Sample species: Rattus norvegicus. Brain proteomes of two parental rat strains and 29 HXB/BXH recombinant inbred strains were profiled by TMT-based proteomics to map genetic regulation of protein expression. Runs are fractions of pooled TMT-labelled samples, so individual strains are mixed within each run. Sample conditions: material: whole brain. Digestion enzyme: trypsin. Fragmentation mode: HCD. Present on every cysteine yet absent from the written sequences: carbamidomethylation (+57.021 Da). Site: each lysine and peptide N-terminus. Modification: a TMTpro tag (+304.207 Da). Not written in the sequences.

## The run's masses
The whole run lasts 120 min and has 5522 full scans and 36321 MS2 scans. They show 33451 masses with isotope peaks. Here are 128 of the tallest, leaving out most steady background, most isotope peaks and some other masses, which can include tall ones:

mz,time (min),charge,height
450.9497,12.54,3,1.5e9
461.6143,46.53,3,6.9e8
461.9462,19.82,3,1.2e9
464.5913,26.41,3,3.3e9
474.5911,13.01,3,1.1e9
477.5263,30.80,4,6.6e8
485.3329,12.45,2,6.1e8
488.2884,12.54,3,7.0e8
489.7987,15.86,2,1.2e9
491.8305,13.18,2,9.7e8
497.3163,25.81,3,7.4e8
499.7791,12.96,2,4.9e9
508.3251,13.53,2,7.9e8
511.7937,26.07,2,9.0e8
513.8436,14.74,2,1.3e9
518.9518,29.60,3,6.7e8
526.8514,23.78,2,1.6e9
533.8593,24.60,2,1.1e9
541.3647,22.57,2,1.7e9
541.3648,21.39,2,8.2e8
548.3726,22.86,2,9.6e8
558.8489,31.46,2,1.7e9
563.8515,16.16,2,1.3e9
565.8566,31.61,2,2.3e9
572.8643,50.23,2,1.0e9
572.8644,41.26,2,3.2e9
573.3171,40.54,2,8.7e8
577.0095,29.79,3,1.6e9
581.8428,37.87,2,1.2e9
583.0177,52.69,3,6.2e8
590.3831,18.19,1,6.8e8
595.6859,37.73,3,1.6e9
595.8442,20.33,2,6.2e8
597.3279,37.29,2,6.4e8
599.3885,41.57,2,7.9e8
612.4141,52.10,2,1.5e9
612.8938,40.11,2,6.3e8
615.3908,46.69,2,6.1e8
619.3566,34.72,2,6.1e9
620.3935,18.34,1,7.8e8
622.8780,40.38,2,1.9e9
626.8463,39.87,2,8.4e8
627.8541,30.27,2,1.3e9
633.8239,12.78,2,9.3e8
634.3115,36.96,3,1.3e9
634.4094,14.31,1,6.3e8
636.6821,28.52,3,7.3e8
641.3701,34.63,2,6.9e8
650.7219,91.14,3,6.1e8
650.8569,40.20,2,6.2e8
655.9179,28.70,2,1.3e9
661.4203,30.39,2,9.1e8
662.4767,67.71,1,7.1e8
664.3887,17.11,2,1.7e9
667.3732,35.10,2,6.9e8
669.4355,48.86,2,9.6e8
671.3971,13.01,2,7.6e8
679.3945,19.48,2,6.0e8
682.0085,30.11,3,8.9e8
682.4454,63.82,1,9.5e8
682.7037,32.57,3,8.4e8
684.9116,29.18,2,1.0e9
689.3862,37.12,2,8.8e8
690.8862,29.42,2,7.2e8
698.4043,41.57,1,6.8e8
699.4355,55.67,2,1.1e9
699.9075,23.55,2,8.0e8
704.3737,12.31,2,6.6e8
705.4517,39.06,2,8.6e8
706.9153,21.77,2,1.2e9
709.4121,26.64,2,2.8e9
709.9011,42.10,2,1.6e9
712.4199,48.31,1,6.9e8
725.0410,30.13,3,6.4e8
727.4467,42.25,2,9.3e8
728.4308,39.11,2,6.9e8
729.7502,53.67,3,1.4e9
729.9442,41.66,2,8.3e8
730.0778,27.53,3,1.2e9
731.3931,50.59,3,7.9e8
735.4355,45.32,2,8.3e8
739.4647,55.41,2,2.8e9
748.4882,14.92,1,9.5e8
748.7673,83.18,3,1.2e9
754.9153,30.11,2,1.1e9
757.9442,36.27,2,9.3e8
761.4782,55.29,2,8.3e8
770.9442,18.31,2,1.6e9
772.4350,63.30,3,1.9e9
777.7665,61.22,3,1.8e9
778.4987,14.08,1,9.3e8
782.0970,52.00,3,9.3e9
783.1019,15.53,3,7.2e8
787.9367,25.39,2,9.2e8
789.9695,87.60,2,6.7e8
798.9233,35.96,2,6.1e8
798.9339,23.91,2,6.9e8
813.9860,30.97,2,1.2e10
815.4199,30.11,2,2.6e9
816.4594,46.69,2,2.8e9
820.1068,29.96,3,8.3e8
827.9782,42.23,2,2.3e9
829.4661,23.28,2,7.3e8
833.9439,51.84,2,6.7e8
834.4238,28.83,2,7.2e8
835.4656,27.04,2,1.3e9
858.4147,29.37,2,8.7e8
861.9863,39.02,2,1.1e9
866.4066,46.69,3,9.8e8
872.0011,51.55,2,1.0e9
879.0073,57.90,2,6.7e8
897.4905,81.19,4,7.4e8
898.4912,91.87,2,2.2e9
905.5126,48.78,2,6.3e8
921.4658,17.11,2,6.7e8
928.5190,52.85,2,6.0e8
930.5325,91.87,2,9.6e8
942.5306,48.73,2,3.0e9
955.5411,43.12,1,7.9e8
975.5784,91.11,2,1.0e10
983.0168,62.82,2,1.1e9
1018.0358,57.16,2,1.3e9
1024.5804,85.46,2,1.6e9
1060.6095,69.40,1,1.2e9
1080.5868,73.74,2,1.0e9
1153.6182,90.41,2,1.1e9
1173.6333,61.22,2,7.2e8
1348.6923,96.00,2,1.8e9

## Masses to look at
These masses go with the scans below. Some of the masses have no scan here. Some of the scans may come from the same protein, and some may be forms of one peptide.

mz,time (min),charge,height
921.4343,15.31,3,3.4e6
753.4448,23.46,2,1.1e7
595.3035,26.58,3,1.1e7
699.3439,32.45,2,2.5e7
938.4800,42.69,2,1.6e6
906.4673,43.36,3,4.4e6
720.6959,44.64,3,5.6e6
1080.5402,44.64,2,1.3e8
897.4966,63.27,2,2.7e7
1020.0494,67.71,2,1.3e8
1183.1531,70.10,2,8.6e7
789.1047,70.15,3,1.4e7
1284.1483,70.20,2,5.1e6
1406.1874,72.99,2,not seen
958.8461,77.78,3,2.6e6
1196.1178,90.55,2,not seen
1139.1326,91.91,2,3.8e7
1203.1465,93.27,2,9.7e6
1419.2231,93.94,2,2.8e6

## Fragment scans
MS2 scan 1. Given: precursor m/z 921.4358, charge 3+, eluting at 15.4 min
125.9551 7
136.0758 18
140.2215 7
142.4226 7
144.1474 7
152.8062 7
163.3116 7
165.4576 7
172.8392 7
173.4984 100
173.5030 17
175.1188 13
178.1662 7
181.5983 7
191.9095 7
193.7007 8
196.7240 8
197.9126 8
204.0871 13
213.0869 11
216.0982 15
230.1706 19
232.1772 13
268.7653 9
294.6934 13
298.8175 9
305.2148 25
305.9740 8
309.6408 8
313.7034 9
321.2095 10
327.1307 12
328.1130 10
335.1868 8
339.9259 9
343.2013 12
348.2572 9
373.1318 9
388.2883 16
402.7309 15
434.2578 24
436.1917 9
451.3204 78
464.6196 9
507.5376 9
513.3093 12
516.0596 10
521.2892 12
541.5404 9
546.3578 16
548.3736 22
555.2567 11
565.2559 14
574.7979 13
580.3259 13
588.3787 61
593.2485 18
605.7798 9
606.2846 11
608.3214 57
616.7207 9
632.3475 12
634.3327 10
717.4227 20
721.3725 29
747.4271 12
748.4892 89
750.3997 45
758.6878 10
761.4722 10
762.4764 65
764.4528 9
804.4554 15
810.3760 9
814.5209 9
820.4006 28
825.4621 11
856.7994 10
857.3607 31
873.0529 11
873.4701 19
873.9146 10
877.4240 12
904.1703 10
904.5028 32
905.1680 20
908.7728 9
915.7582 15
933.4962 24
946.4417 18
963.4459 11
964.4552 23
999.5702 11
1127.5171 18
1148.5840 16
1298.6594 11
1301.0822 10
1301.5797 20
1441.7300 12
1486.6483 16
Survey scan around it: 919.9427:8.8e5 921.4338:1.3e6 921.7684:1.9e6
Match: ESSPDGSYTEEQSQESEHK
Estimated confidence: almost certain
Protein: a variant or close relative of Formin-binding protein 1 (Fnbp1, Q8R511)
Identified fragments: y1+ at 451.3204 | y2+ at 588.3787 | b3+ at 608.3214 | b5+ at 820.4006 | tag ion at 305.2148 | b1+ at 434.2578 | y5+ at 933.4962 | b7+ at 964.4552 | y3+ at 717.4227 | b7-H2O+ at 946.4417 | b8+ at 1127.5171 | immonium Y at 136.0758 | y7+ at 1148.5840 | b11+ at 1486.6483 | p-NH3+++ at 915.7582 | y4++ at 402.7309 | y4+ at 804.4554 | a3+ at 580.3259 | y2++ at 294.6934 | y7++ at 574.7979 | b6+ at 877.4240 | b2+ at 521.2892 | y14-NH3++ at 963.4459

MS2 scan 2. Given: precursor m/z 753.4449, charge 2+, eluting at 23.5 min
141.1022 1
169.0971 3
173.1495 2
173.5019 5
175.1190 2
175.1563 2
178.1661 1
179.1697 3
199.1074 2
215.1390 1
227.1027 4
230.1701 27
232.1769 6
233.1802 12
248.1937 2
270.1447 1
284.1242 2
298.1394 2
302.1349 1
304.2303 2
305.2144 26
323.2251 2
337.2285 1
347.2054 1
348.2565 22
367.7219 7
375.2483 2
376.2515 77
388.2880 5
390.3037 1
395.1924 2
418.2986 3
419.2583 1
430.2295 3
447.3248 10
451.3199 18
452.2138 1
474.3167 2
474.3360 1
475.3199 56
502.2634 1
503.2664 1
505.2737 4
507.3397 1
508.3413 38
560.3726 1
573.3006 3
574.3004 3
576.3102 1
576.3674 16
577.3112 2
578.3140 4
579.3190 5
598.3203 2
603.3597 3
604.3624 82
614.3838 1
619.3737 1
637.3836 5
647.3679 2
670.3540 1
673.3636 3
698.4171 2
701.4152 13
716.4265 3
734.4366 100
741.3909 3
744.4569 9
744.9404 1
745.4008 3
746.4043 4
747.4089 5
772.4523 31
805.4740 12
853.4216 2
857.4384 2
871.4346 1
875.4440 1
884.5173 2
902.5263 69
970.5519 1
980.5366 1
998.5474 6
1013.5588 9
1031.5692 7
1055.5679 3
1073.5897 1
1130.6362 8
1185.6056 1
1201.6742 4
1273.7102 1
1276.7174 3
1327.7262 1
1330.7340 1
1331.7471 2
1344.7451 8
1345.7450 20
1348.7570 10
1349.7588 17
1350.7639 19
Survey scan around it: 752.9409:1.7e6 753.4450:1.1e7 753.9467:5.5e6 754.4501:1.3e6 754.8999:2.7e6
Match: AVEPAPEGK
Estimated confidence: almost certain
Protein: Basement membrane-specific heparan sulfate proteoglycan core protein (Lama1, D4A409)
Identified fragments: y4+ at 734.4366 | b3+ at 604.3624 | b1+ at 376.2515 | y6+ at 902.5263 | b2+ at 475.3199 | y2+ at 508.3413 | b5+ at 772.4523 | tag ion at 305.2144 | a1+ at 348.2565 | y1+ at 451.3199 | a3+ at 576.3674 | b4+ at 701.4152 | y5+ at 805.4740 | a2+ at 447.3248 | y7-H2O+ at 1013.5588 | a5+ at 744.4569 | y8+ at 1130.6362 | y7+ at 1031.5692 | y4++ at 367.7219 | b7+ at 998.5474 | y3+ at 637.3836 | int EP at 227.1027 | int PA at 169.0971 | y4-H2O+ at 716.4265 | b8+ at 1055.5679 | y6-H2O+ at 884.5173 | int EPAP at 395.1924 | int EP-CO at 199.1074 | int EPA at 298.1394 | int PEG at 284.1242 | y3-H2O+ at 619.3737 | int PAPEG at 452.2138 | a7+ at 970.5519 | int PA-CO at 141.1022 | b7-H2O+ at 980.5366

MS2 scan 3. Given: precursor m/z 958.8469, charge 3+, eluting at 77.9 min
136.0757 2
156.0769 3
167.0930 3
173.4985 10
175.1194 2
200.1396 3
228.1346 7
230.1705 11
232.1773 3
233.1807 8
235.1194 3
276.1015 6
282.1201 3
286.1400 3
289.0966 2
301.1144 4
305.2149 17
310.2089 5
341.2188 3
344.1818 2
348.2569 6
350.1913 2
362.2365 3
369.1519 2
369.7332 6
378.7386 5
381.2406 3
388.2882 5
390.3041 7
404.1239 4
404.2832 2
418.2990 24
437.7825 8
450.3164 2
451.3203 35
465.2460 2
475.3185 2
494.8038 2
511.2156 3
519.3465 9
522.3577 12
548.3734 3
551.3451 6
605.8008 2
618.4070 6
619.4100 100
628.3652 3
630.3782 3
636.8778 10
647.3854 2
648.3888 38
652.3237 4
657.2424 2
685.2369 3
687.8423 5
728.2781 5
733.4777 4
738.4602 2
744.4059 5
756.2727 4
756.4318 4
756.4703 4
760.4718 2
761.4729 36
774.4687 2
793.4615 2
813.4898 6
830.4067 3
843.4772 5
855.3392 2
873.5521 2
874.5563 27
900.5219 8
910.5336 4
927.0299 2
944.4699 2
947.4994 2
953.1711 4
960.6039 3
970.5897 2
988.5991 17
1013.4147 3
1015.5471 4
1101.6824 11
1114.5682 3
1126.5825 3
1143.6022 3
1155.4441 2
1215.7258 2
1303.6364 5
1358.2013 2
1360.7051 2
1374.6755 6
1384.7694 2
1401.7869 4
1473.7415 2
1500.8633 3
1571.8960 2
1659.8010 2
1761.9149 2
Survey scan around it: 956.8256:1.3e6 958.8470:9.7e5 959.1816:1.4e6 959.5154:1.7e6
Match: LTEILNLNGEVACQDSGHPAK
Estimated confidence: almost certain
Protein: Ring finger and SPRY domain containing 1 (Rspry1, A0A0G2K1G4)
Identified fragments: y3+ at 619.4100 | b3+ at 648.3888 | b4+ at 761.4729 | y1+ at 451.3203 | b5+ at 874.5563 | b1+ at 418.2990 | b6+ at 988.5991 | tag ion at 305.2149 | y2+ at 522.3577 | b7+ at 1101.6824 | b2+ at 519.3465 | y6+ at 900.5219 | a1+ at 390.3041 | int LN at 228.1346 | y10+ at 1374.6755 | y5+ at 813.4898 | y9+ at 1303.6364 | y4++ at 378.7386 | y3++ at 310.2089 | y10++ at 687.8423 | int NGE at 301.1144 | a4+ at 733.4777 | y9++ at 652.3237 | b10+ at 1401.7869 | y7+ at 1015.5471 | int CQD at 404.1239 | y4+ at 756.4703 | p-NH3+++ at 953.1711 | int SGH at 282.1201 | y13++ at 830.4067 | int HP at 235.1194 | int LN-CO at 200.1396 | y8-NH3+ at 1126.5825 | b3-H2O+ at 630.3782 | b11+ at 1500.8633 | a6+ at 960.6039 | int GEV at 286.1400 | y8+ at 1143.6022 | int ILN at 341.2188 | b8+ at 1215.7258 | b12+ at 1571.8960 | y13+ at 1659.8010 | int TEI at 344.1818 | y4-H2O+ at 738.4602 | y11+ at 1473.7415 | b6-H2O+ at 970.5897 | int CQ at 289.0966 | b10-NH3+ at 1384.7694

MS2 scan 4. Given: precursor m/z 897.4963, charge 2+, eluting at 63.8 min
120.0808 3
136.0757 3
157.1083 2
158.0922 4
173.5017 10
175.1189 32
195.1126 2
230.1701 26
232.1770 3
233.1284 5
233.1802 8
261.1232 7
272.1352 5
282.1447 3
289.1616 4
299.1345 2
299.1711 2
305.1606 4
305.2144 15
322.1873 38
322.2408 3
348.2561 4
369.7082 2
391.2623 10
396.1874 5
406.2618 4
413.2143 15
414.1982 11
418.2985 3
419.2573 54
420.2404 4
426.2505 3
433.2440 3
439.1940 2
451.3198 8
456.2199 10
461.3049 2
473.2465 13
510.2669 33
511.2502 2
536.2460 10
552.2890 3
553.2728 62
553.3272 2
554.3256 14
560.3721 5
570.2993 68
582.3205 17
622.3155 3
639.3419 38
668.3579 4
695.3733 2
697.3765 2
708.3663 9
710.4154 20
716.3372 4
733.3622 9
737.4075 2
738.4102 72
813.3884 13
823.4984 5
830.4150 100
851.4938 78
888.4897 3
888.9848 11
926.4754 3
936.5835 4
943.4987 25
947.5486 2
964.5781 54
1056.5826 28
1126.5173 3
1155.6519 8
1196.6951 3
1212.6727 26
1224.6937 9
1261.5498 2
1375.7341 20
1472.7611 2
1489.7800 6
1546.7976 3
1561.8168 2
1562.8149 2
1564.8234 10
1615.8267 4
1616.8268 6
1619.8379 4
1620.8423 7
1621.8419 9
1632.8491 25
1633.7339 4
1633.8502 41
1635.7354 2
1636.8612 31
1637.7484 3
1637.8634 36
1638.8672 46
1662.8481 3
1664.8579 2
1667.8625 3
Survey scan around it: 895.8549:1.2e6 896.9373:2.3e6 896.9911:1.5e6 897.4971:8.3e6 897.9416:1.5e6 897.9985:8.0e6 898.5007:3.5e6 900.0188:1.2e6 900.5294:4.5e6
Match: NYGVIIPYPPSNR
Estimated confidence: almost certain
Protein: Cytoplasmic FMR1-interacting protein (Cyfip2, A0A0G2JT63)
Identified fragments: y7+ at 830.4150 | b5+ at 851.4938 | b4+ at 738.4102 | y5+ at 570.2993 | y5-NH3+ at 553.2728 | b1+ at 419.2573 | b6+ at 964.5781 | b3+ at 639.3419 | y1+ at 175.1189 | y9+ at 1056.5826 | y11+ at 1212.6727 | y8+ at 943.4987 | y12+ at 1375.7341 | a4+ at 710.4154 | b2+ at 582.3205 | tag ion at 305.2144 | a2+ at 554.3256 | y7-NH3+ at 813.3884 | y4+ at 473.2465 | p-NH3++ at 888.9848 | a1+ at 391.2623 | y4-NH3+ at 456.2199 | b8+ at 1224.6937 | y6+ at 733.3622 | y10+ at 1155.6519 | int PY at 261.1232 | a5+ at 823.4984 | int PY-CO at 233.1284 | y2-NH3+ at 272.1352 | int PPSN at 396.1874 | a6+ at 936.5835 | y2+ at 289.1616 | y1-NH3+ at 158.0922 | y6-NH3+ at 716.3372 | int PPS at 282.1447 | y5-H2O+ at 552.2890 | y8-NH3+ at 926.4754 | immonium Y at 136.0757 | a8+ at 1196.6951 | int YGVI at 433.2440 | b3-NH3+ at 622.3155 | p-H2O++ at 888.4897 | b6-NH3+ at 947.5486 | y1-H2O+ at 157.1083 | int PP at 195.1126 | int PSN at 299.1345

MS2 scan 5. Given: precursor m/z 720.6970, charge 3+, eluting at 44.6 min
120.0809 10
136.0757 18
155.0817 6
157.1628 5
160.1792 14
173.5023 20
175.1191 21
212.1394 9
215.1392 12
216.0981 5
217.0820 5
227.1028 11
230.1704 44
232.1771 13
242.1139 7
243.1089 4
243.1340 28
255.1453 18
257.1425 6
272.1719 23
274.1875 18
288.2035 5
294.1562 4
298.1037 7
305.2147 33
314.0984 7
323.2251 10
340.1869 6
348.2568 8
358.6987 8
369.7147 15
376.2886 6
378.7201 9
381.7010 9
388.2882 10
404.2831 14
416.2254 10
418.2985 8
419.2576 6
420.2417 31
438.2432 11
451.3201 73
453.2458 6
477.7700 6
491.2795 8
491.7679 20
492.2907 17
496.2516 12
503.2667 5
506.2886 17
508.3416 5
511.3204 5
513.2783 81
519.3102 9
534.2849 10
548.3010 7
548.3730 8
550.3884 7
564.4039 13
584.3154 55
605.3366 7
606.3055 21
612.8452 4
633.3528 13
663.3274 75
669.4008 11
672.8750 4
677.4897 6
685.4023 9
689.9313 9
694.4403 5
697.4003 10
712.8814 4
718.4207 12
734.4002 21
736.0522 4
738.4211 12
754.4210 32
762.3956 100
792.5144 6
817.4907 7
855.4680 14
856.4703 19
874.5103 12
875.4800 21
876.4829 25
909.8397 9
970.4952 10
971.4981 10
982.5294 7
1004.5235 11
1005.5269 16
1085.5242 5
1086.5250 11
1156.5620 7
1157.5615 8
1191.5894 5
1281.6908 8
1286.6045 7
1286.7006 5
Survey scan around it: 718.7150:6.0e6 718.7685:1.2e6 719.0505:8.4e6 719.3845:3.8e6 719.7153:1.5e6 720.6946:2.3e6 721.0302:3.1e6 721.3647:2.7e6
Match: DADGVLEADDTGIAPGSPR
Estimated confidence: almost certain
Protein: Receptor-type tyrosine-protein phosphatase zeta (Ptprz1, Q62656)
Identified fragments: b5+ at 762.3956 | y5+ at 513.2783 | b4+ at 663.3274 | y6+ at 584.3154 | tag ion at 305.2147 | y8+ at 754.4210 | b1+ at 420.2417 | y2+ at 272.1719 | b3+ at 606.3055 | b6+ at 875.4800 | y1+ at 175.1191 | a5+ at 734.4002 | y2-NH3+ at 255.1453 | y9+ at 855.4680 | y5-NH3+ at 496.2516 | b7+ at 1004.5235 | y4+ at 416.2254 | y10+ iso1 at 971.4981 | y7+ at 697.4003 | y10+ at 970.4952 | b2+ at 491.2795 | y12+ iso1 at 1157.5615 | y12+ at 1156.5620 | int PGS at 242.1139 | y5++ at 257.1425 | y11+ at 1085.5242

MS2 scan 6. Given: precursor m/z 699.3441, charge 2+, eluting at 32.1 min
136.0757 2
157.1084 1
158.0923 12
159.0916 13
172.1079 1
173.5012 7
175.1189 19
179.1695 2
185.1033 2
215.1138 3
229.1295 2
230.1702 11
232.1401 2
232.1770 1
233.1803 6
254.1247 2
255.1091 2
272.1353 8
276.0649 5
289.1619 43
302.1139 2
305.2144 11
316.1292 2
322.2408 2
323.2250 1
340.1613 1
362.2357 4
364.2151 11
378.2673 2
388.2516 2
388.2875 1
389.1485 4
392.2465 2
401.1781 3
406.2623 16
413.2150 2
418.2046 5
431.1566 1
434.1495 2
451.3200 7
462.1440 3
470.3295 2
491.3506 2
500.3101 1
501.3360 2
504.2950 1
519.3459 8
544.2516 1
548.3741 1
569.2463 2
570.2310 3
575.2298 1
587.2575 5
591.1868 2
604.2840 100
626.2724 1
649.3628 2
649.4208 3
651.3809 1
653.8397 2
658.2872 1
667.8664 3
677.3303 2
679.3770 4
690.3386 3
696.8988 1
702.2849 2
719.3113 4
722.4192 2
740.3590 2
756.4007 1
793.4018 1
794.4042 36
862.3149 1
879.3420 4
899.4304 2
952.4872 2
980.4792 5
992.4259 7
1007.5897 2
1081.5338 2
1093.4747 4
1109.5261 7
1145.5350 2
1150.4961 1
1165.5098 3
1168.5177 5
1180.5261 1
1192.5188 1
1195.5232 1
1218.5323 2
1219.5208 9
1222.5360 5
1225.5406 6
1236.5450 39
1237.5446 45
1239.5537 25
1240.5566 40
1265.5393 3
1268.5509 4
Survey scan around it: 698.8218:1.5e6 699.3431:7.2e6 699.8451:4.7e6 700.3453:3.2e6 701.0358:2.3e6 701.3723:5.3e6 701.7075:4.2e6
Match: TICDWEGGR
Estimated confidence: almost certain
Protein: Cytoplasmic FMR1-interacting protein (Cyfip2, A0A0G2JT63)
Identified fragments: y5+ at 604.2840 | y3+ at 289.1619 | b4+ at 794.4042 | y1+ at 175.1189 | b1+ at 406.2623 | immonium W at 159.0916 | y1-NH3+ at 158.0923 | tag ion at 305.2144 | y3-NH3+ at 272.1353 | b2+ at 519.3459 | y8+ at 992.4259 | b6+ at 1109.5261 | b5+ at 980.4792 | int CD at 276.0649 | y5-NH3+ at 587.2575 | y4+ at 418.2046 | y6+ at 719.3113 | y7+ at 879.3420 | b3+ at 679.3770 | int ICD at 389.1485 | p-H2O++ at 690.3386 | int CDW at 462.1440 | y4-NH3+ at 401.1781 | y2-NH3+ at 215.1138 | a5+ at 952.4872 | a1+ at 378.2673 | int WE at 316.1292 | b2-H2O+ at 501.3360 | y6-NH3+ at 702.2849 | a2+ at 491.3506 | int CDWE at 591.1868 | y2+ at 232.1401 | int DW at 302.1139 | a6+ at 1081.5338 | y7-NH3+ at 862.3149 | a3+ at 651.3809 | y1-H2O+ at 157.1084 | int DWE at 431.1566 | int ICDW at 575.2298

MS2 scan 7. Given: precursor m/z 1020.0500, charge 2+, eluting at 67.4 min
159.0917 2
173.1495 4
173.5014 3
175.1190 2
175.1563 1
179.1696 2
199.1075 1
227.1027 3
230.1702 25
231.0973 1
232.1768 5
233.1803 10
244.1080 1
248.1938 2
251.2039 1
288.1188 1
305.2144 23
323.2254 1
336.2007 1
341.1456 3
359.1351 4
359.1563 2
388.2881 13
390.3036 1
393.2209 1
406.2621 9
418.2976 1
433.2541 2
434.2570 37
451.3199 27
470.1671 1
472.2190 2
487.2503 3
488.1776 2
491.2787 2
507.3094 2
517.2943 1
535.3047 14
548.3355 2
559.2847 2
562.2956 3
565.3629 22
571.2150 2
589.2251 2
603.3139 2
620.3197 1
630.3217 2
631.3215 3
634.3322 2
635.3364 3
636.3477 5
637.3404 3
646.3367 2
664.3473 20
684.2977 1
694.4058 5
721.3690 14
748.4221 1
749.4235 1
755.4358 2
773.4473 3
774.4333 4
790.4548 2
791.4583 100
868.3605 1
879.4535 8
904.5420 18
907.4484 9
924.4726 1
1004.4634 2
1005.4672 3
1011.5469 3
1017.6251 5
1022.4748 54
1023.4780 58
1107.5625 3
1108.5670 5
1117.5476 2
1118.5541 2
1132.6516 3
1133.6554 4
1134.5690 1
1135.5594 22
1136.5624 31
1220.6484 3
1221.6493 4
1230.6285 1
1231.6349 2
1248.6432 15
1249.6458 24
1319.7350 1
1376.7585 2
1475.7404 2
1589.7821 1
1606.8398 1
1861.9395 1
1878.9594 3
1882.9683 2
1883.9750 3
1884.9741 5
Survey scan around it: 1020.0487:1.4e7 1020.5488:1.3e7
Match: ETEGWDILPENK
Estimated confidence: almost certain
Protein: Aspartyl aminopeptidase (Dnpep, A6JW17)
Identified fragments: y4+ at 791.4583 | b6+ iso1 at 1023.4780 | b6+ at 1022.4748 | b1+ at 434.2570 | b7+ iso1 at 1136.5624 | y1+ at 451.3199 | tag ion at 305.2144 | b7+ at 1135.5594 | y2+ at 565.3629 | b3+ at 664.3473 | y5+ at 904.5420 | b8+ at 1248.6432 | b2+ at 535.3047 | b4+ at 721.3690 | a1+ at 406.2621 | b5+ at 907.4484 | a5+ at 879.4535 | a3+ at 636.3477 | y3+ at 694.4058 | y6+ at 1017.6251 | int GWD at 359.1351 | y4-NH3+ at 774.4333 | a8+ iso1 at 1221.6493 | y7+ iso1 at 1133.6554 | a7+ at 1107.5625 | y7+ at 1132.6516 | p-NH3++ at 1011.5469 | a8+ at 1220.6484 | int PE at 227.1027 | y4-H2O+ at 773.4473 | int PEN at 341.1456 | b6-H2O+ iso1 at 1005.4672 | immonium W at 159.0917 | b6-H2O+ at 1004.4634 | b3-H2O+ at 646.3367 | a2+ at 507.3094 | b7-H2O+ iso1 at 1118.5541 | y2-NH3+ at 548.3355 | int EGWD at 488.1776 | int GWDI at 472.2190 | b7-H2O+ at 1117.5476 | int TE at 231.0973 | int TEG at 288.1188 | b2-H2O+ at 517.2943 | int GW at 244.1080 | int PE-CO at 199.1075 | b8-H2O+ at 1230.6285

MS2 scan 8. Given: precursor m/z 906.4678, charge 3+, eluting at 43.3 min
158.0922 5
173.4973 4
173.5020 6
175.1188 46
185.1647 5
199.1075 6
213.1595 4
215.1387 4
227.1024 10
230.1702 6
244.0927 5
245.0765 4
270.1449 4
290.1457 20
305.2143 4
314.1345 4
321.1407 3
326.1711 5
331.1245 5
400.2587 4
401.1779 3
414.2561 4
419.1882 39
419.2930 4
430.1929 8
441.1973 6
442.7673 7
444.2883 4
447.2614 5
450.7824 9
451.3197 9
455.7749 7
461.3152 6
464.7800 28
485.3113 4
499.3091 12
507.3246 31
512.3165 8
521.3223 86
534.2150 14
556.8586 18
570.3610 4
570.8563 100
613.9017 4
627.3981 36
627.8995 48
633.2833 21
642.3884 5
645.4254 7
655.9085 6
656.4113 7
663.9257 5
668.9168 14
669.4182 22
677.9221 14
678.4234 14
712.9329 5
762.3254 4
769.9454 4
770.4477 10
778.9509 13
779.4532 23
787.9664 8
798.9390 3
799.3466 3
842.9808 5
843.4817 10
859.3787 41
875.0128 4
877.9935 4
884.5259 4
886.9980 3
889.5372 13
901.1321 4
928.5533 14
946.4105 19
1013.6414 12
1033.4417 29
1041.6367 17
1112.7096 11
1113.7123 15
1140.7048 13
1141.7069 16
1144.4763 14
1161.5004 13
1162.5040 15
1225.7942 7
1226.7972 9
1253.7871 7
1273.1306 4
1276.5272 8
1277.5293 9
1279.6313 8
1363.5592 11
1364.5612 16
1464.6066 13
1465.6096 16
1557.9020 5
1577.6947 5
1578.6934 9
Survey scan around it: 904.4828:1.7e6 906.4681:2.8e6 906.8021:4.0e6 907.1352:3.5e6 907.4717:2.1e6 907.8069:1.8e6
Match: RPTPATLVLTSDQSSPEVDEDR
Estimated confidence: almost certain
Protein: Protein phosphatase 1 regulatory subunit 1A (Ppp1r1a, P19103)
Identified fragments: b8++ at 570.8563 | b7++ at 521.3223 | b9++ iso1 at 627.8995 | y1+ at 175.1188 | y7+ at 859.3787 | y3+ at 419.1882 | b9++ at 627.3981 | y9+ at 1033.4417 | b6++ at 464.7800 | b12++ iso1 at 779.4532 | b10-H2O++ iso1 at 669.4182 | y5+ at 633.2833 | y2+ at 290.1457 | y8+ at 946.4105 | b7+ at 1041.6367 | y12+ iso1 at 1364.5612 | y13+ iso1 at 1465.6096 | b8+ iso1 at 1141.7069 | y10+ iso1 at 1162.5040 | a8+ iso1 at 1113.7123 | b10++ iso1 at 678.4234 | b10-H2O++ at 668.9168 | y10-NH3+ at 1144.4763 | y4+ at 534.2150 | b10++ at 677.9221 | b6+ at 928.5533 | y13+ at 1464.6066 | y10+ at 1161.5004 | b8+ at 1140.7048 | b12++ at 778.9509 | a7+ at 1013.6414 | a8+ at 1112.7096 | y12+ at 1363.5592 | int PE at 227.1024 | y11+ iso1 at 1277.5293 | a9+ iso1 at 1226.7972 | y14+ iso1 at 1578.6934 | b7-H2O++ at 512.3165 | y11+ at 1276.5272 | y7++ at 430.1929 | b6-H2O++ at 455.7749 | a9+ at 1225.7942 | b9+ at 1253.7871 | int PEVD at 441.1973 | b1+ at 461.3152 | int PT at 199.1075 | int DQ at 244.0927 | y14+ at 1577.6947 | y1-NH3+ at 158.0922 | b3-NH3+ at 642.3884 | int PEV at 326.1711 | int SDQ at 331.1245 | b13++ at 842.9808 | int LV-CO at 185.1647 | int SPE at 314.1345 | b5++ at 414.2561 | int LV at 213.1595 | y6+ at 762.3254 | tag ion at 305.2143 | int TL at 215.1387 | b12-H2O++ at 769.9454 | int DE at 245.0765 | int TPA at 270.1449 | y3-H2O+ at 401.1779

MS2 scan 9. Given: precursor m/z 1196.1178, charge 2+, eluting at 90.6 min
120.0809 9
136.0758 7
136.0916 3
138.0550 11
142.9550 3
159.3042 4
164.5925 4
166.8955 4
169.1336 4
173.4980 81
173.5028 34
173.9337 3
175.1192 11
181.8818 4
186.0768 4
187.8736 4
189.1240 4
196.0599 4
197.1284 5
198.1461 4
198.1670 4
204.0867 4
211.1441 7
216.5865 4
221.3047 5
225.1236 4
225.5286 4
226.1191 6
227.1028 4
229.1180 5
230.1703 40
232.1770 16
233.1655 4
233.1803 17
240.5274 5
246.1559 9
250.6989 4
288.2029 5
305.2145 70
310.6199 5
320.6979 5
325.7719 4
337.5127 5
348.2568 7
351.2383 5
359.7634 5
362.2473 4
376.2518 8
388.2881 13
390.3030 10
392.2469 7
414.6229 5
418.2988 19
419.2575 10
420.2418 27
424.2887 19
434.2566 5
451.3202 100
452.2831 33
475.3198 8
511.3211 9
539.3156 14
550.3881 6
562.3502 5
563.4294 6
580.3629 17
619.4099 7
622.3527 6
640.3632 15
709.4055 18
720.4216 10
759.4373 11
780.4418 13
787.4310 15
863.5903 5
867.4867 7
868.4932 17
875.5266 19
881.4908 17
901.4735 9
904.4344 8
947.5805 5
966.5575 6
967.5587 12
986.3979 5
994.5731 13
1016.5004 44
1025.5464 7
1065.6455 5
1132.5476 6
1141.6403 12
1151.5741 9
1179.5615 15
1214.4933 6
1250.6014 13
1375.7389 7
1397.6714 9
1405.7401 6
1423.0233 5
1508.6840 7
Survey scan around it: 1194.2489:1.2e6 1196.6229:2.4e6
Match: FSTFNDYAFLTAEEK
Estimated confidence: almost certain
Protein: Ring finger and SPRY domain containing 1 (Rspry1, A0A0G2K1G4)
Identified fragments: y1+ at 451.3202 | tag ion at 305.2145 | b6+ at 1016.5004 | b1+ at 452.2831 | a1+ at 424.2887 | y3+ at 709.4055 | y5+ at 881.4908 | y2+ at 580.3629 | b3+ at 640.3632 | b4+ at 787.4310 | b7+ at 1179.5615 | b2+ at 539.3156 | y4+ at 780.4418 | b8+ at 1250.6014 | y6+ at 994.5731 | y7+ at 1141.6403 | a4+ at 759.4373 | b5+ at 901.4735 | immonium F at 120.0809 | a2+ at 511.3211 | a7+ at 1151.5741 | b9+ at 1397.6714 | immonium Y at 136.0758 | y9+ at 1375.7389 | b3-H2O+ at 622.3527 | y2-H2O+ at 562.3502

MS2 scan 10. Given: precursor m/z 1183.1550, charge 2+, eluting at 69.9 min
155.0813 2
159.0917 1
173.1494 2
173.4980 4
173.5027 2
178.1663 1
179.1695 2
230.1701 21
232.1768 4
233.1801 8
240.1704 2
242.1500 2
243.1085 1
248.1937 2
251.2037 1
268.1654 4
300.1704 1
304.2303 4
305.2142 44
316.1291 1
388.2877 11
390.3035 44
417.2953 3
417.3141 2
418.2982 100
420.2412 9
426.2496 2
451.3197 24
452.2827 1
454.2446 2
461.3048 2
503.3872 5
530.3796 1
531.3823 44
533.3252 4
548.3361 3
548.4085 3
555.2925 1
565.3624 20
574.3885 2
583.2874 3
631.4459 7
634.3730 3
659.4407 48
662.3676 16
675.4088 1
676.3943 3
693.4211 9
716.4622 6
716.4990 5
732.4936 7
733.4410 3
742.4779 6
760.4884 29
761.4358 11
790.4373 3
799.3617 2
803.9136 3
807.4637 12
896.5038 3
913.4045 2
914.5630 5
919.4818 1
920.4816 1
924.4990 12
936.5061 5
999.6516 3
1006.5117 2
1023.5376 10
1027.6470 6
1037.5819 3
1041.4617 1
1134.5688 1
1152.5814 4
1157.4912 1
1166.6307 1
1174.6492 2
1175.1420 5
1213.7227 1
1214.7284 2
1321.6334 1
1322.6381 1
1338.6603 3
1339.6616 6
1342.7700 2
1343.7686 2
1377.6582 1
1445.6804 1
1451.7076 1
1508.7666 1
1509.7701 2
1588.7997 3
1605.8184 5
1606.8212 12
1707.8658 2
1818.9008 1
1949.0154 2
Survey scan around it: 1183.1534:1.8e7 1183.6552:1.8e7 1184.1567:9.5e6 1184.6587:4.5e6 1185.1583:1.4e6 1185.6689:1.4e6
Match: IIQTPGLWESENQNK
Estimated confidence: almost certain
Protein: Ras-related protein Rab-18 (Rab18, Q5EB77)
Identified fragments: b1+ at 418.2982 | b3+ at 659.4407 | tag ion at 305.2142 | b2+ at 531.3823 | a1+ at 390.3035 | b4+ at 760.4884 | y1+ at 451.3197 | y2+ at 565.3624 | y4+ at 807.4637 | y6+ at 1023.5376 | y3+ at 693.4211 | a4+ at 732.4936 | a3+ at 631.4459 | b7+ at 1027.6470 | b4-H2O+ at 742.4779 | a2+ at 503.3872 | p-NH3++ iso1 at 1175.1420 | y11+ at 1605.8184 | y5+ at 936.5061 | b6+ at 914.5630 | y7+ at 1152.5814 | int PGL at 268.1654 | y8+ at 1338.6603 | y4-NH3+ at 790.4373 | y3-NH3+ at 676.3943 | int PGLWE at 583.2874 | y2-NH3+ at 548.3361 | a7+ at 999.6516 | y11-NH3+ at 1588.7997 | int PG at 155.0813 | b9+ iso1 at 1343.7686 | int PGLW at 454.2446 | p-NH3++ at 1174.6492 | y10+ iso1 at 1509.7701 | int IQ at 242.1500 | y6-NH3+ at 1006.5117 | b9+ at 1342.7700 | immonium W at 159.0917 | int WE at 316.1291 | y7-H2O+ at 1134.5688 | y3-H2O+ at 675.4088 | int NQ at 243.1085 | y8-NH3+ iso1 at 1322.6381 | int LW at 300.1704 | y8-NH3+ at 1321.6334 | y10+ at 1508.7666 | b8+ at 1213.7227 | y5-NH3+ iso1 at 920.4816 | y5-NH3+ at 919.4818

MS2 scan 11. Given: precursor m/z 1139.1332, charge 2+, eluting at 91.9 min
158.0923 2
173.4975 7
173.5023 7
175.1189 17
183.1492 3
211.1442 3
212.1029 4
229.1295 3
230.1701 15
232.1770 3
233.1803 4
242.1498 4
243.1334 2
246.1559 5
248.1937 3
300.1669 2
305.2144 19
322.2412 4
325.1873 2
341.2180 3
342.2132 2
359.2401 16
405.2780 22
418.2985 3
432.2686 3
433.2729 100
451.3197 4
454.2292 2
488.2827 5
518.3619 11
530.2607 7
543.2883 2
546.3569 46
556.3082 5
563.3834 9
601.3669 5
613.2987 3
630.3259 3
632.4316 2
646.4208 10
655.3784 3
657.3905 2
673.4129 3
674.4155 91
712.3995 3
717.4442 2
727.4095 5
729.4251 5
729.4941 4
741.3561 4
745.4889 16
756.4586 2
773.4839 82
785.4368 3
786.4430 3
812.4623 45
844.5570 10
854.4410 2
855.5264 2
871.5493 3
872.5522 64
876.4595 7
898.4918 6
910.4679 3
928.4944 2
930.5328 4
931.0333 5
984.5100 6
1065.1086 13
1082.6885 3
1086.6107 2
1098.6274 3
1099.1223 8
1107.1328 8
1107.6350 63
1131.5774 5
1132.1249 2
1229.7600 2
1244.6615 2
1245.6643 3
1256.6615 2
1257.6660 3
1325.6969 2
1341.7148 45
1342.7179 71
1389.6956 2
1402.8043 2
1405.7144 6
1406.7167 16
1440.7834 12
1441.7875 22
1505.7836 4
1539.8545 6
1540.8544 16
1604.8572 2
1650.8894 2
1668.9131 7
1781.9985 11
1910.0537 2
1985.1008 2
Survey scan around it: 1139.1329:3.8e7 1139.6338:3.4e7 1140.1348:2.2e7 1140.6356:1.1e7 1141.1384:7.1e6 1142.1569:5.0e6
Match: QLQVVPLFGDM[Oxidation]QIELAR
Estimated confidence: almost certain
Protein: Cytoplasmic FMR1-interacting protein (Cyfip2, A0A0G2JT63)
Identified fragments: b1+ at 433.2729 | b3+ at 674.4155 | b4+ at 773.4839 | y12-CH4SO+ iso1 at 1342.7179 | b5+ at 872.5522 | b2+ at 546.3569 | y12-CH4SO+ at 1341.7148 | y7-CH4SO+ at 812.4623 | a1+ at 405.2780 | y13-CH4SO+ iso1 at 1441.7875 | tag ion at 305.2144 | y1+ at 175.1189 | a4+ at 745.4889 | y3+ at 359.2401 | y13-CH4SO+ at 1440.7834 | a2+ at 518.3619 | a3+ at 646.4208 | a5+ at 844.5570 | p-CH4SO++ at 1107.1328 | y7+ at 876.4595 | int PLFGD at 530.2607 | y9-CH4SO+ at 984.5100 | y12+ at 1405.7144 | y14-CH4SO+ at 1539.8545 | y6+ at 729.4251 | y2+ at 246.1559 | y5+ at 601.3669 | y10-CH4SO+ at 1131.5774 | y4+ at 488.2827 | int LQ at 242.1498 | int LQV at 341.2180 | y6-NH3+ at 712.3995 | y2-NH3+ at 229.1295 | b7+ at 1082.6885 | int PL at 211.1442 | int PL-CO at 183.1492 | y11-CH4SO+ iso1 at 1245.6643 | y3-NH3+ at 342.2132 | y1-NH3+ at 158.0923 | int IE at 243.1334 | b3-NH3+ at 657.3905 | y11-CH4SO+ at 1244.6615 | b5-NH3+ at 855.5264 | b4-NH3+ at 756.4586 | b8+ at 1229.7600

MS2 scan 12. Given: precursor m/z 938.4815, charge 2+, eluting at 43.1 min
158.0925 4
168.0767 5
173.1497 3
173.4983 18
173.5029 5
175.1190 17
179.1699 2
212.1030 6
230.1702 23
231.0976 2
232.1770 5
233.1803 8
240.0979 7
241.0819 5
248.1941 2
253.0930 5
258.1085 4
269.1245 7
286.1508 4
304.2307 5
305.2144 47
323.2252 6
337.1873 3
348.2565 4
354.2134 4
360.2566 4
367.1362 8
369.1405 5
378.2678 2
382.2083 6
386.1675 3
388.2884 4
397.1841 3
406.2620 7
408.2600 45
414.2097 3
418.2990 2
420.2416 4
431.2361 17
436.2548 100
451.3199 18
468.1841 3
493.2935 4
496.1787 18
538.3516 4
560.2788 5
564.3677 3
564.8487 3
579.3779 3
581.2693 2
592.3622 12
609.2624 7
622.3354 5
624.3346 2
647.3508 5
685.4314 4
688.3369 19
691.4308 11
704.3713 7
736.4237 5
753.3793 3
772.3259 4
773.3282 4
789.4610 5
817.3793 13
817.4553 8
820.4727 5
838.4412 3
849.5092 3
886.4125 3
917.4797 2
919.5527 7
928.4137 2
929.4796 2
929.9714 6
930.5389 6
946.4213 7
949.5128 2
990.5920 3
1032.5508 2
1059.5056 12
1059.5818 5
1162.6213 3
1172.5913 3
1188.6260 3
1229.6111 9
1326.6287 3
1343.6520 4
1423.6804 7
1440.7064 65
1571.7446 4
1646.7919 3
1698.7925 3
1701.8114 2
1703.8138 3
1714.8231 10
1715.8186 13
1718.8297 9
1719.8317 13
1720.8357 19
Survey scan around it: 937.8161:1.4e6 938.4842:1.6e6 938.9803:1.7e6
Match: MPNGILEEQEQQR
Estimated confidence: almost certain
Protein: Receptor-type tyrosine-protein phosphatase epsilon (Ptpre, B2GV87)
Identified fragments: b1+ at 436.2548 | y12+ at 1440.7064 | tag ion at 305.2144 | a1+ at 408.2600 | y5+ at 688.3369 | y1+ at 175.1190 | y3+ at 431.2361 | y6+ at 817.3793 | y8+ at 1059.5056 | y10+ at 1229.6111 | b5+ at 817.4553 | y7+ at 946.4213 | int PNG at 269.1245 | b4+ at 704.3713 | int EQ-H2O at 240.0979 | y12-NH3+ at 1423.6804 | p-NH3++ at 929.9714 | int PN at 212.1030 | b6+ at 930.5389 | int PNGI at 382.2083 | b3+ at 647.3508 | a5+ at 789.4610 | y4+ at 560.2788 | b7+ at 1059.5818 | y2-NH3+ at 286.1508 | int EQ at 258.1085 | y11+ at 1343.6520 | y1-NH3+ at 158.0925 | y11-NH3+ at 1326.6287 | y9+ at 1172.5913 | y3-NH3+ at 414.2097 | b8+ at 1188.6260 | int QEQ at 386.1675 | p-H2O++ at 929.4796 | int PNGILE at 624.3346 | y7-H2O+ at 928.4137

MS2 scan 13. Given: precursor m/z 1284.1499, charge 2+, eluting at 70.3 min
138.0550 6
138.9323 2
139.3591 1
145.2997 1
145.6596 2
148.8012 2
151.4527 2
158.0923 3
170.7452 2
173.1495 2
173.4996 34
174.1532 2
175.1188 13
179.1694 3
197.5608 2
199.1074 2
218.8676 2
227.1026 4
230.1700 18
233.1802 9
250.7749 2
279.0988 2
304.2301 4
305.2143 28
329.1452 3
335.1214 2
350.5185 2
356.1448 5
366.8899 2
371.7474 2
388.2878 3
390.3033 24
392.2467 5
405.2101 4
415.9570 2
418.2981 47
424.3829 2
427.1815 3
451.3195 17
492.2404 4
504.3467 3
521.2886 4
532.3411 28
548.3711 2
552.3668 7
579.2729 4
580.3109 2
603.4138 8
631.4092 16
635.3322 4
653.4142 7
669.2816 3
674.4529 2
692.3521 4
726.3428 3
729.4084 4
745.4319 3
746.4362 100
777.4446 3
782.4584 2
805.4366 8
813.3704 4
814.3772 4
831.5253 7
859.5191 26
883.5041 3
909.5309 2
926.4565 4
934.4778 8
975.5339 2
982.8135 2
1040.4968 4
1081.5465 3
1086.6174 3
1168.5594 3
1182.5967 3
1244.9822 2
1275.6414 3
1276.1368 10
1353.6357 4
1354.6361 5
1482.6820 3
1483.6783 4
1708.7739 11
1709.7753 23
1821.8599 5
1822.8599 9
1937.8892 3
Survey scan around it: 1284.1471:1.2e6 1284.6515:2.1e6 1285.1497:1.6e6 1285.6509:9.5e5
Match: INVDIPEEANQNLSFSSTER
Estimated confidence: almost certain
Protein: Leucine rich repeat containing 40 (Lrrc40, A0A8I6GL58)
Identified fragments: b4+ at 746.4362 | b1+ at 418.2981 | b2+ at 532.3411 | tag ion at 305.2143 | b5+ at 859.5191 | a1+ at 390.3033 | b3+ at 631.4092 | y1+ at 175.1188 | y15+ at 1708.7739 | y16+ iso1 at 1822.8599 | a3+ at 603.4138 | a5+ at 831.5253 | y12+ iso1 at 1354.6361 | y16+ at 1821.8599 | int PEE at 356.1448 | y12+ at 1353.6357 | y4+ at 492.2404 | y7+ iso1 at 814.3772 | y7+ at 813.3704 | int PE at 227.1026 | y5+ at 579.2729 | y3+ at 405.2101 | y8+ at 926.4565 | y13+ iso1 at 1483.6783 | b4-NH3+ at 729.4084 | y9+ at 1040.4968 | y13+ at 1482.6820 | a2+ at 504.3467 | p-NH3++ at 1275.6414 | y1-NH3+ at 158.0923 | y6+ at 726.3428 | y10+ at 1168.5594 | int PEEANQ at 669.2816 | int NVD at 329.1452 | int PEEA at 427.1815 | int PE-CO at 199.1074

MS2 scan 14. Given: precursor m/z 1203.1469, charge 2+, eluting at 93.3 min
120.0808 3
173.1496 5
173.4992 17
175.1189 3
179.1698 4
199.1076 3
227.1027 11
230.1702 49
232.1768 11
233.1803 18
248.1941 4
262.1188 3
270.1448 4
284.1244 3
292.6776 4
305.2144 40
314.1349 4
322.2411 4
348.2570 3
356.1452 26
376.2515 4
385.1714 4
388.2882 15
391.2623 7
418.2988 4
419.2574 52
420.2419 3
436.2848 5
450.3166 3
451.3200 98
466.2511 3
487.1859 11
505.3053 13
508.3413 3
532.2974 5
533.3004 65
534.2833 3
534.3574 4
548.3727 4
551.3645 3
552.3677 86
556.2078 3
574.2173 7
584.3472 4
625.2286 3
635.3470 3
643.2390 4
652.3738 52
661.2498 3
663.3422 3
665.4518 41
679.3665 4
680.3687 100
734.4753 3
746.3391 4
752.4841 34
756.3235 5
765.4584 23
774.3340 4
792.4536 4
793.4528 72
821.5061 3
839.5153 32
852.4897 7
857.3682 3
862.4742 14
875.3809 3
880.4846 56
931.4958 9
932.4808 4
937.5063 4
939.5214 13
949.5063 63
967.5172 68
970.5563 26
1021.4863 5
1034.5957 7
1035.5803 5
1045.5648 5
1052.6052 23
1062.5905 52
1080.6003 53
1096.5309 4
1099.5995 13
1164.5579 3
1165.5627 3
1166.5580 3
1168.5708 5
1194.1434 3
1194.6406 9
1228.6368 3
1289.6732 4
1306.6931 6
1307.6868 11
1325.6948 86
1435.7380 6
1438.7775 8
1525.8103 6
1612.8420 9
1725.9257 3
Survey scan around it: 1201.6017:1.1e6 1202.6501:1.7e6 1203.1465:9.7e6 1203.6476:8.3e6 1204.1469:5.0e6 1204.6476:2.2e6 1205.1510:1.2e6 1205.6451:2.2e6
Match: NNFLSSLPEEMSSLTK
Estimated confidence: almost certain
Protein: Leucine rich repeat containing 40 (Lrrc40, A0A8I6GL58)
Identified fragments: b3+ at 680.3687 | y1+ at 451.3200 | y2+ at 552.3677 | y9+ at 1325.6948 | b4+ at 793.4528 | b6+ at 967.5172 | b2+ at 533.3004 | b6-H2O+ at 949.5063 | b5+ at 880.4846 | b7+ at 1080.6003 | b7-H2O+ at 1062.5905 | a3+ at 652.3738 | b1+ at 419.2574 | y3+ at 665.4518 | tag ion at 305.2144 | y4+ at 752.4841 | y5+ at 839.5153 | int PEE at 356.1452 | y6+ at 970.5563 | a7+ at 1052.6052 | a4+ at 765.4584 | b5-H2O+ at 862.4742 | a2+ at 505.3053 | y7+ at 1099.5995 | a6+ at 939.5214 | int PE at 227.1027 | y9-H2O+ at 1307.6868 | int PEEM at 487.1859 | p-NH3++ at 1194.6406 | y12+ at 1612.8420 | y10+ at 1438.7775 | a5+ at 852.4897 | a1+ at 391.2623 | int PEEMS at 574.2173 | b10+ at 1435.7380 | y11+ at 1525.8103 | b9+ at 1306.6931 | y2-H2O+ at 534.3574 | b9-NH3+ at 1289.6732 | y8+ at 1228.6368 | p-H2O++ at 1194.1434 | int NF at 262.1188 | int PEEMSS at 661.2498 | y5-H2O+ at 821.5061 | y4-H2O+ at 734.4753 | y13+ at 1725.9257 | int PE-CO at 199.1076 | immonium F at 120.0808

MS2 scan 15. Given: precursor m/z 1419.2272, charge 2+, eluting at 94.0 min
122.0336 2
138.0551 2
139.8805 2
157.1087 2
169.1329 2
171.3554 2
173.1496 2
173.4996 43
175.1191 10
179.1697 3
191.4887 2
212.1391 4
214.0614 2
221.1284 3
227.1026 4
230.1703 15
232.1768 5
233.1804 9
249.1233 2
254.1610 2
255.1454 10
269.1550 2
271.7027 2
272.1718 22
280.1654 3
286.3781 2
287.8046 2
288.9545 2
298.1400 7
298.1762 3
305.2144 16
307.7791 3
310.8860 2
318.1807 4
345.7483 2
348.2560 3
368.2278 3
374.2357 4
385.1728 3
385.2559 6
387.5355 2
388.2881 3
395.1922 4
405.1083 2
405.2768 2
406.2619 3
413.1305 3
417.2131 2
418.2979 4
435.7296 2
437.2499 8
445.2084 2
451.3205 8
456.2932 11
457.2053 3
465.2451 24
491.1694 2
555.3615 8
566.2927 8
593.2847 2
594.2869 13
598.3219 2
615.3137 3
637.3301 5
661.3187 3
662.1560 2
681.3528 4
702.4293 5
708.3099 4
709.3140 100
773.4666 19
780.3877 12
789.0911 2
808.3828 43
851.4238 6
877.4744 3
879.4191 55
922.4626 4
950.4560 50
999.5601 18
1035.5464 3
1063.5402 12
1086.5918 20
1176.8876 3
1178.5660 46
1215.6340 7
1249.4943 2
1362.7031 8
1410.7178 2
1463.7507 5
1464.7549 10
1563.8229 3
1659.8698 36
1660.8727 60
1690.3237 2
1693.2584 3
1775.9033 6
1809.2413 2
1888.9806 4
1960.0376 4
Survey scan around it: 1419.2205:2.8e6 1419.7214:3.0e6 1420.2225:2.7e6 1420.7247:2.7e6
Match: CEDVAALDPVTFESPEAFVALPR
Estimated confidence: almost certain
Protein: Neurexin-2 (Nrxn2, Q63374)
Identified fragments: b3+ at 709.3140 | y15+ iso1 at 1660.8727 | b5+ at 879.4191 | b6+ at 950.4560 | b8+ at 1178.5660 | b4+ at 808.3828 | y15+ at 1659.8698 | b1+ at 465.2451 | y2+ at 272.1718 | y10+ at 1086.5918 | y7+ at 773.4666 | y9+ at 999.5601 | tag ion at 305.2144 | b2+ at 594.2869 | b7+ at 1063.5402 | a4+ at 780.3877 | y4+ at 456.2932 | y2-NH3+ at 255.1454 | y1+ at 175.1191 | y12+ at 1362.7031 | a2+ at 566.2927 | a1+ at 437.2499 | y5+ at 555.3615 | int PEA at 298.1400 | y11+ at 1215.6340 | a5+ at 851.4238 | y3+ at 385.2559 | y13+ at 1463.7507 | y6+ at 702.4293 | a6+ at 922.4626 | int PE at 227.1026 | int AFV at 318.1807 | a7+ at 1035.5464 | int PVT at 298.1762 | int SPEA at 385.1728 | int PVT-H2O at 280.1654 | int PEAFVA at 615.3137 | int PVTFES at 661.3187 | y3-NH3+ at 368.2278 | int TF-CO at 221.1284 | int PEAF at 445.2084 | p-NH3++ at 1410.7178 | y2-H2O+ at 254.1610 | y1-H2O+ at 157.1087 | int TF at 249.1233

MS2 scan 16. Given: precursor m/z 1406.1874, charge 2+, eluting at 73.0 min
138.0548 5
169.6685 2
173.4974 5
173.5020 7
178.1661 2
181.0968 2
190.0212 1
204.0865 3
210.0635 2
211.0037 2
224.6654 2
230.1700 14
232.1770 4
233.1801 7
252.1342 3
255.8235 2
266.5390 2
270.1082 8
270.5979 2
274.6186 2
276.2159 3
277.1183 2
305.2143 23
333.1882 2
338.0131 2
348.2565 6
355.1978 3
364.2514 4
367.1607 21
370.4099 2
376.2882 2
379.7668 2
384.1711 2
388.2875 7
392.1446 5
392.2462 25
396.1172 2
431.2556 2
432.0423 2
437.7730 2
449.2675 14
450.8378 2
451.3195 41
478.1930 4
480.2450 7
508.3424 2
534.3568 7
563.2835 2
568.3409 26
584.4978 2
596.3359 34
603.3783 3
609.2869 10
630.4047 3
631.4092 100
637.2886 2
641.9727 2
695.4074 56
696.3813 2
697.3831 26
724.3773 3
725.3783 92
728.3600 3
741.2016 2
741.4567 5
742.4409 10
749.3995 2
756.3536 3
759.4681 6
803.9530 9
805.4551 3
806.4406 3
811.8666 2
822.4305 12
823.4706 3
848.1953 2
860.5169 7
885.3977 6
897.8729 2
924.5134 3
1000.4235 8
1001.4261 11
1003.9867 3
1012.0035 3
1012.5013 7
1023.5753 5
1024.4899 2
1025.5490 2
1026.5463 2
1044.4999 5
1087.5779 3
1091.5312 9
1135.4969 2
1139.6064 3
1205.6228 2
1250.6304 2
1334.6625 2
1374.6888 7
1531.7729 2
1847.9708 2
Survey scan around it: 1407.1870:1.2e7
Match: SGFEPPGDIEFEDYTQPM[Oxidation]K
Estimated confidence: almost certain
Protein: Formin-binding protein 1 (Fnbp1, Q8R511)
Identified fragments: y3-CH4SO+ at 631.4092 | b4+ at 725.3783 | y3+ at 695.4074 | y1+ at 451.3195 | b3+ at 596.3359 | a3+ at 568.3409 | a4+ at 697.3831 | b1+ at 392.2462 | tag ion at 305.2143 | int PPGD at 367.1607 | b2+ at 449.2675 | b5+ at 822.4305 | int PPGDIE at 609.2869 | b8+ at 1091.5312 | int PGD at 270.1082 | int PPGDI at 480.2450 | y2-CH4SO+ at 534.3568 | y5-CH4SO+ at 860.5169 | y4-CH4SO+ at 759.4681 | int FED at 392.1446 | y6-CH4SO+ at 1023.5753 | a1+ at 364.2514 | y4-NH3+ at 806.4406 | y6+ at 1087.5779 | y5+ at 924.5134 | y4+ at 823.4706 | y4-H2O+ at 805.4551 | int PPG at 252.1342 | int FE at 277.1183 | b2-H2O+ at 431.2556

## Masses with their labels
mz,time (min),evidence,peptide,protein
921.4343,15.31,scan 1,ESSPDGSYTEEQSQESEHK,a variant or close relative of Fnbp1
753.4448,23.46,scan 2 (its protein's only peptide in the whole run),AVEPAPEGK,Lama1 (rests on one peptide)
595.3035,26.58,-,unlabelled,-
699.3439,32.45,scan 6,TICDWEGGR,Cyfip2
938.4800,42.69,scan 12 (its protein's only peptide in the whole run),MPNGILEEQEQQR,Ptpre (rests on one peptide)
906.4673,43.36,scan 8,RPTPATLVLTSDQSSPEVDEDR,Ppp1r1a
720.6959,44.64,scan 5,DADGVLEADDTGIAPGSPR,Ptprz1
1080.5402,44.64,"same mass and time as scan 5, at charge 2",DADGVLEADDTGIAPGSPR,Ptprz1
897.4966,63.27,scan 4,NYGVIIPYPPSNR,Cyfip2
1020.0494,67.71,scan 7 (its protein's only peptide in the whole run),ETEGWDILPENK,Dnpep (rests on one peptide)
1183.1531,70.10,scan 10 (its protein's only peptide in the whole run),IIQTPGLWESENQNK,Rab18 (rests on one peptide)
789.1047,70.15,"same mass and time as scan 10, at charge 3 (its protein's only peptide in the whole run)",IIQTPGLWESENQNK,Rab18 (rests on one peptide)
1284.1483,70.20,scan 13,INVDIPEEANQNLSFSSTER,Lrrc40
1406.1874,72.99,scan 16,SGFEPPGDIEFEDYTQPM[Oxidation]K,Fnbp1
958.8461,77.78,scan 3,LTEILNLNGEVACQDSGHPAK,Rspry1
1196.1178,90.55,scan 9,FSTFNDYAFLTAEEK,Rspry1
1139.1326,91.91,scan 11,QLQVVPLFGDM[Oxidation]QIELAR,Cyfip2
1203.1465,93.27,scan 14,NNFLSSLPEEMSSLTK,Lrrc40
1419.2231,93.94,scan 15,CEDVAALDPVTFESPEAFVALPR,Nrxn2

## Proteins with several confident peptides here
- Scans 1 and 16: 2 peptides of Formin-binding protein 1 (Fnbp1, Q8R511) or of its close relatives.
- Scans 3 and 9: 2 peptides of Ring finger and SPRY domain containing 1 (Rspry1, A0A0G2K1G4). These scans cover residues 178-198 and 491-505 of its 576 residues.
- Scans 4, 6 and 11: 3 peptides of Cytoplasmic FMR1-interacting protein (Cyfip2, A0A0G2JT63). These scans cover residues 301-317, 516-524 and 757-769 of its 1278 residues.
- Scans 13 and 14: 2 peptides of Leucine rich repeat containing 40 (Lrrc40, A0A8I6GL58). These scans cover residues 58-77 and 481-496 of its 602 residues.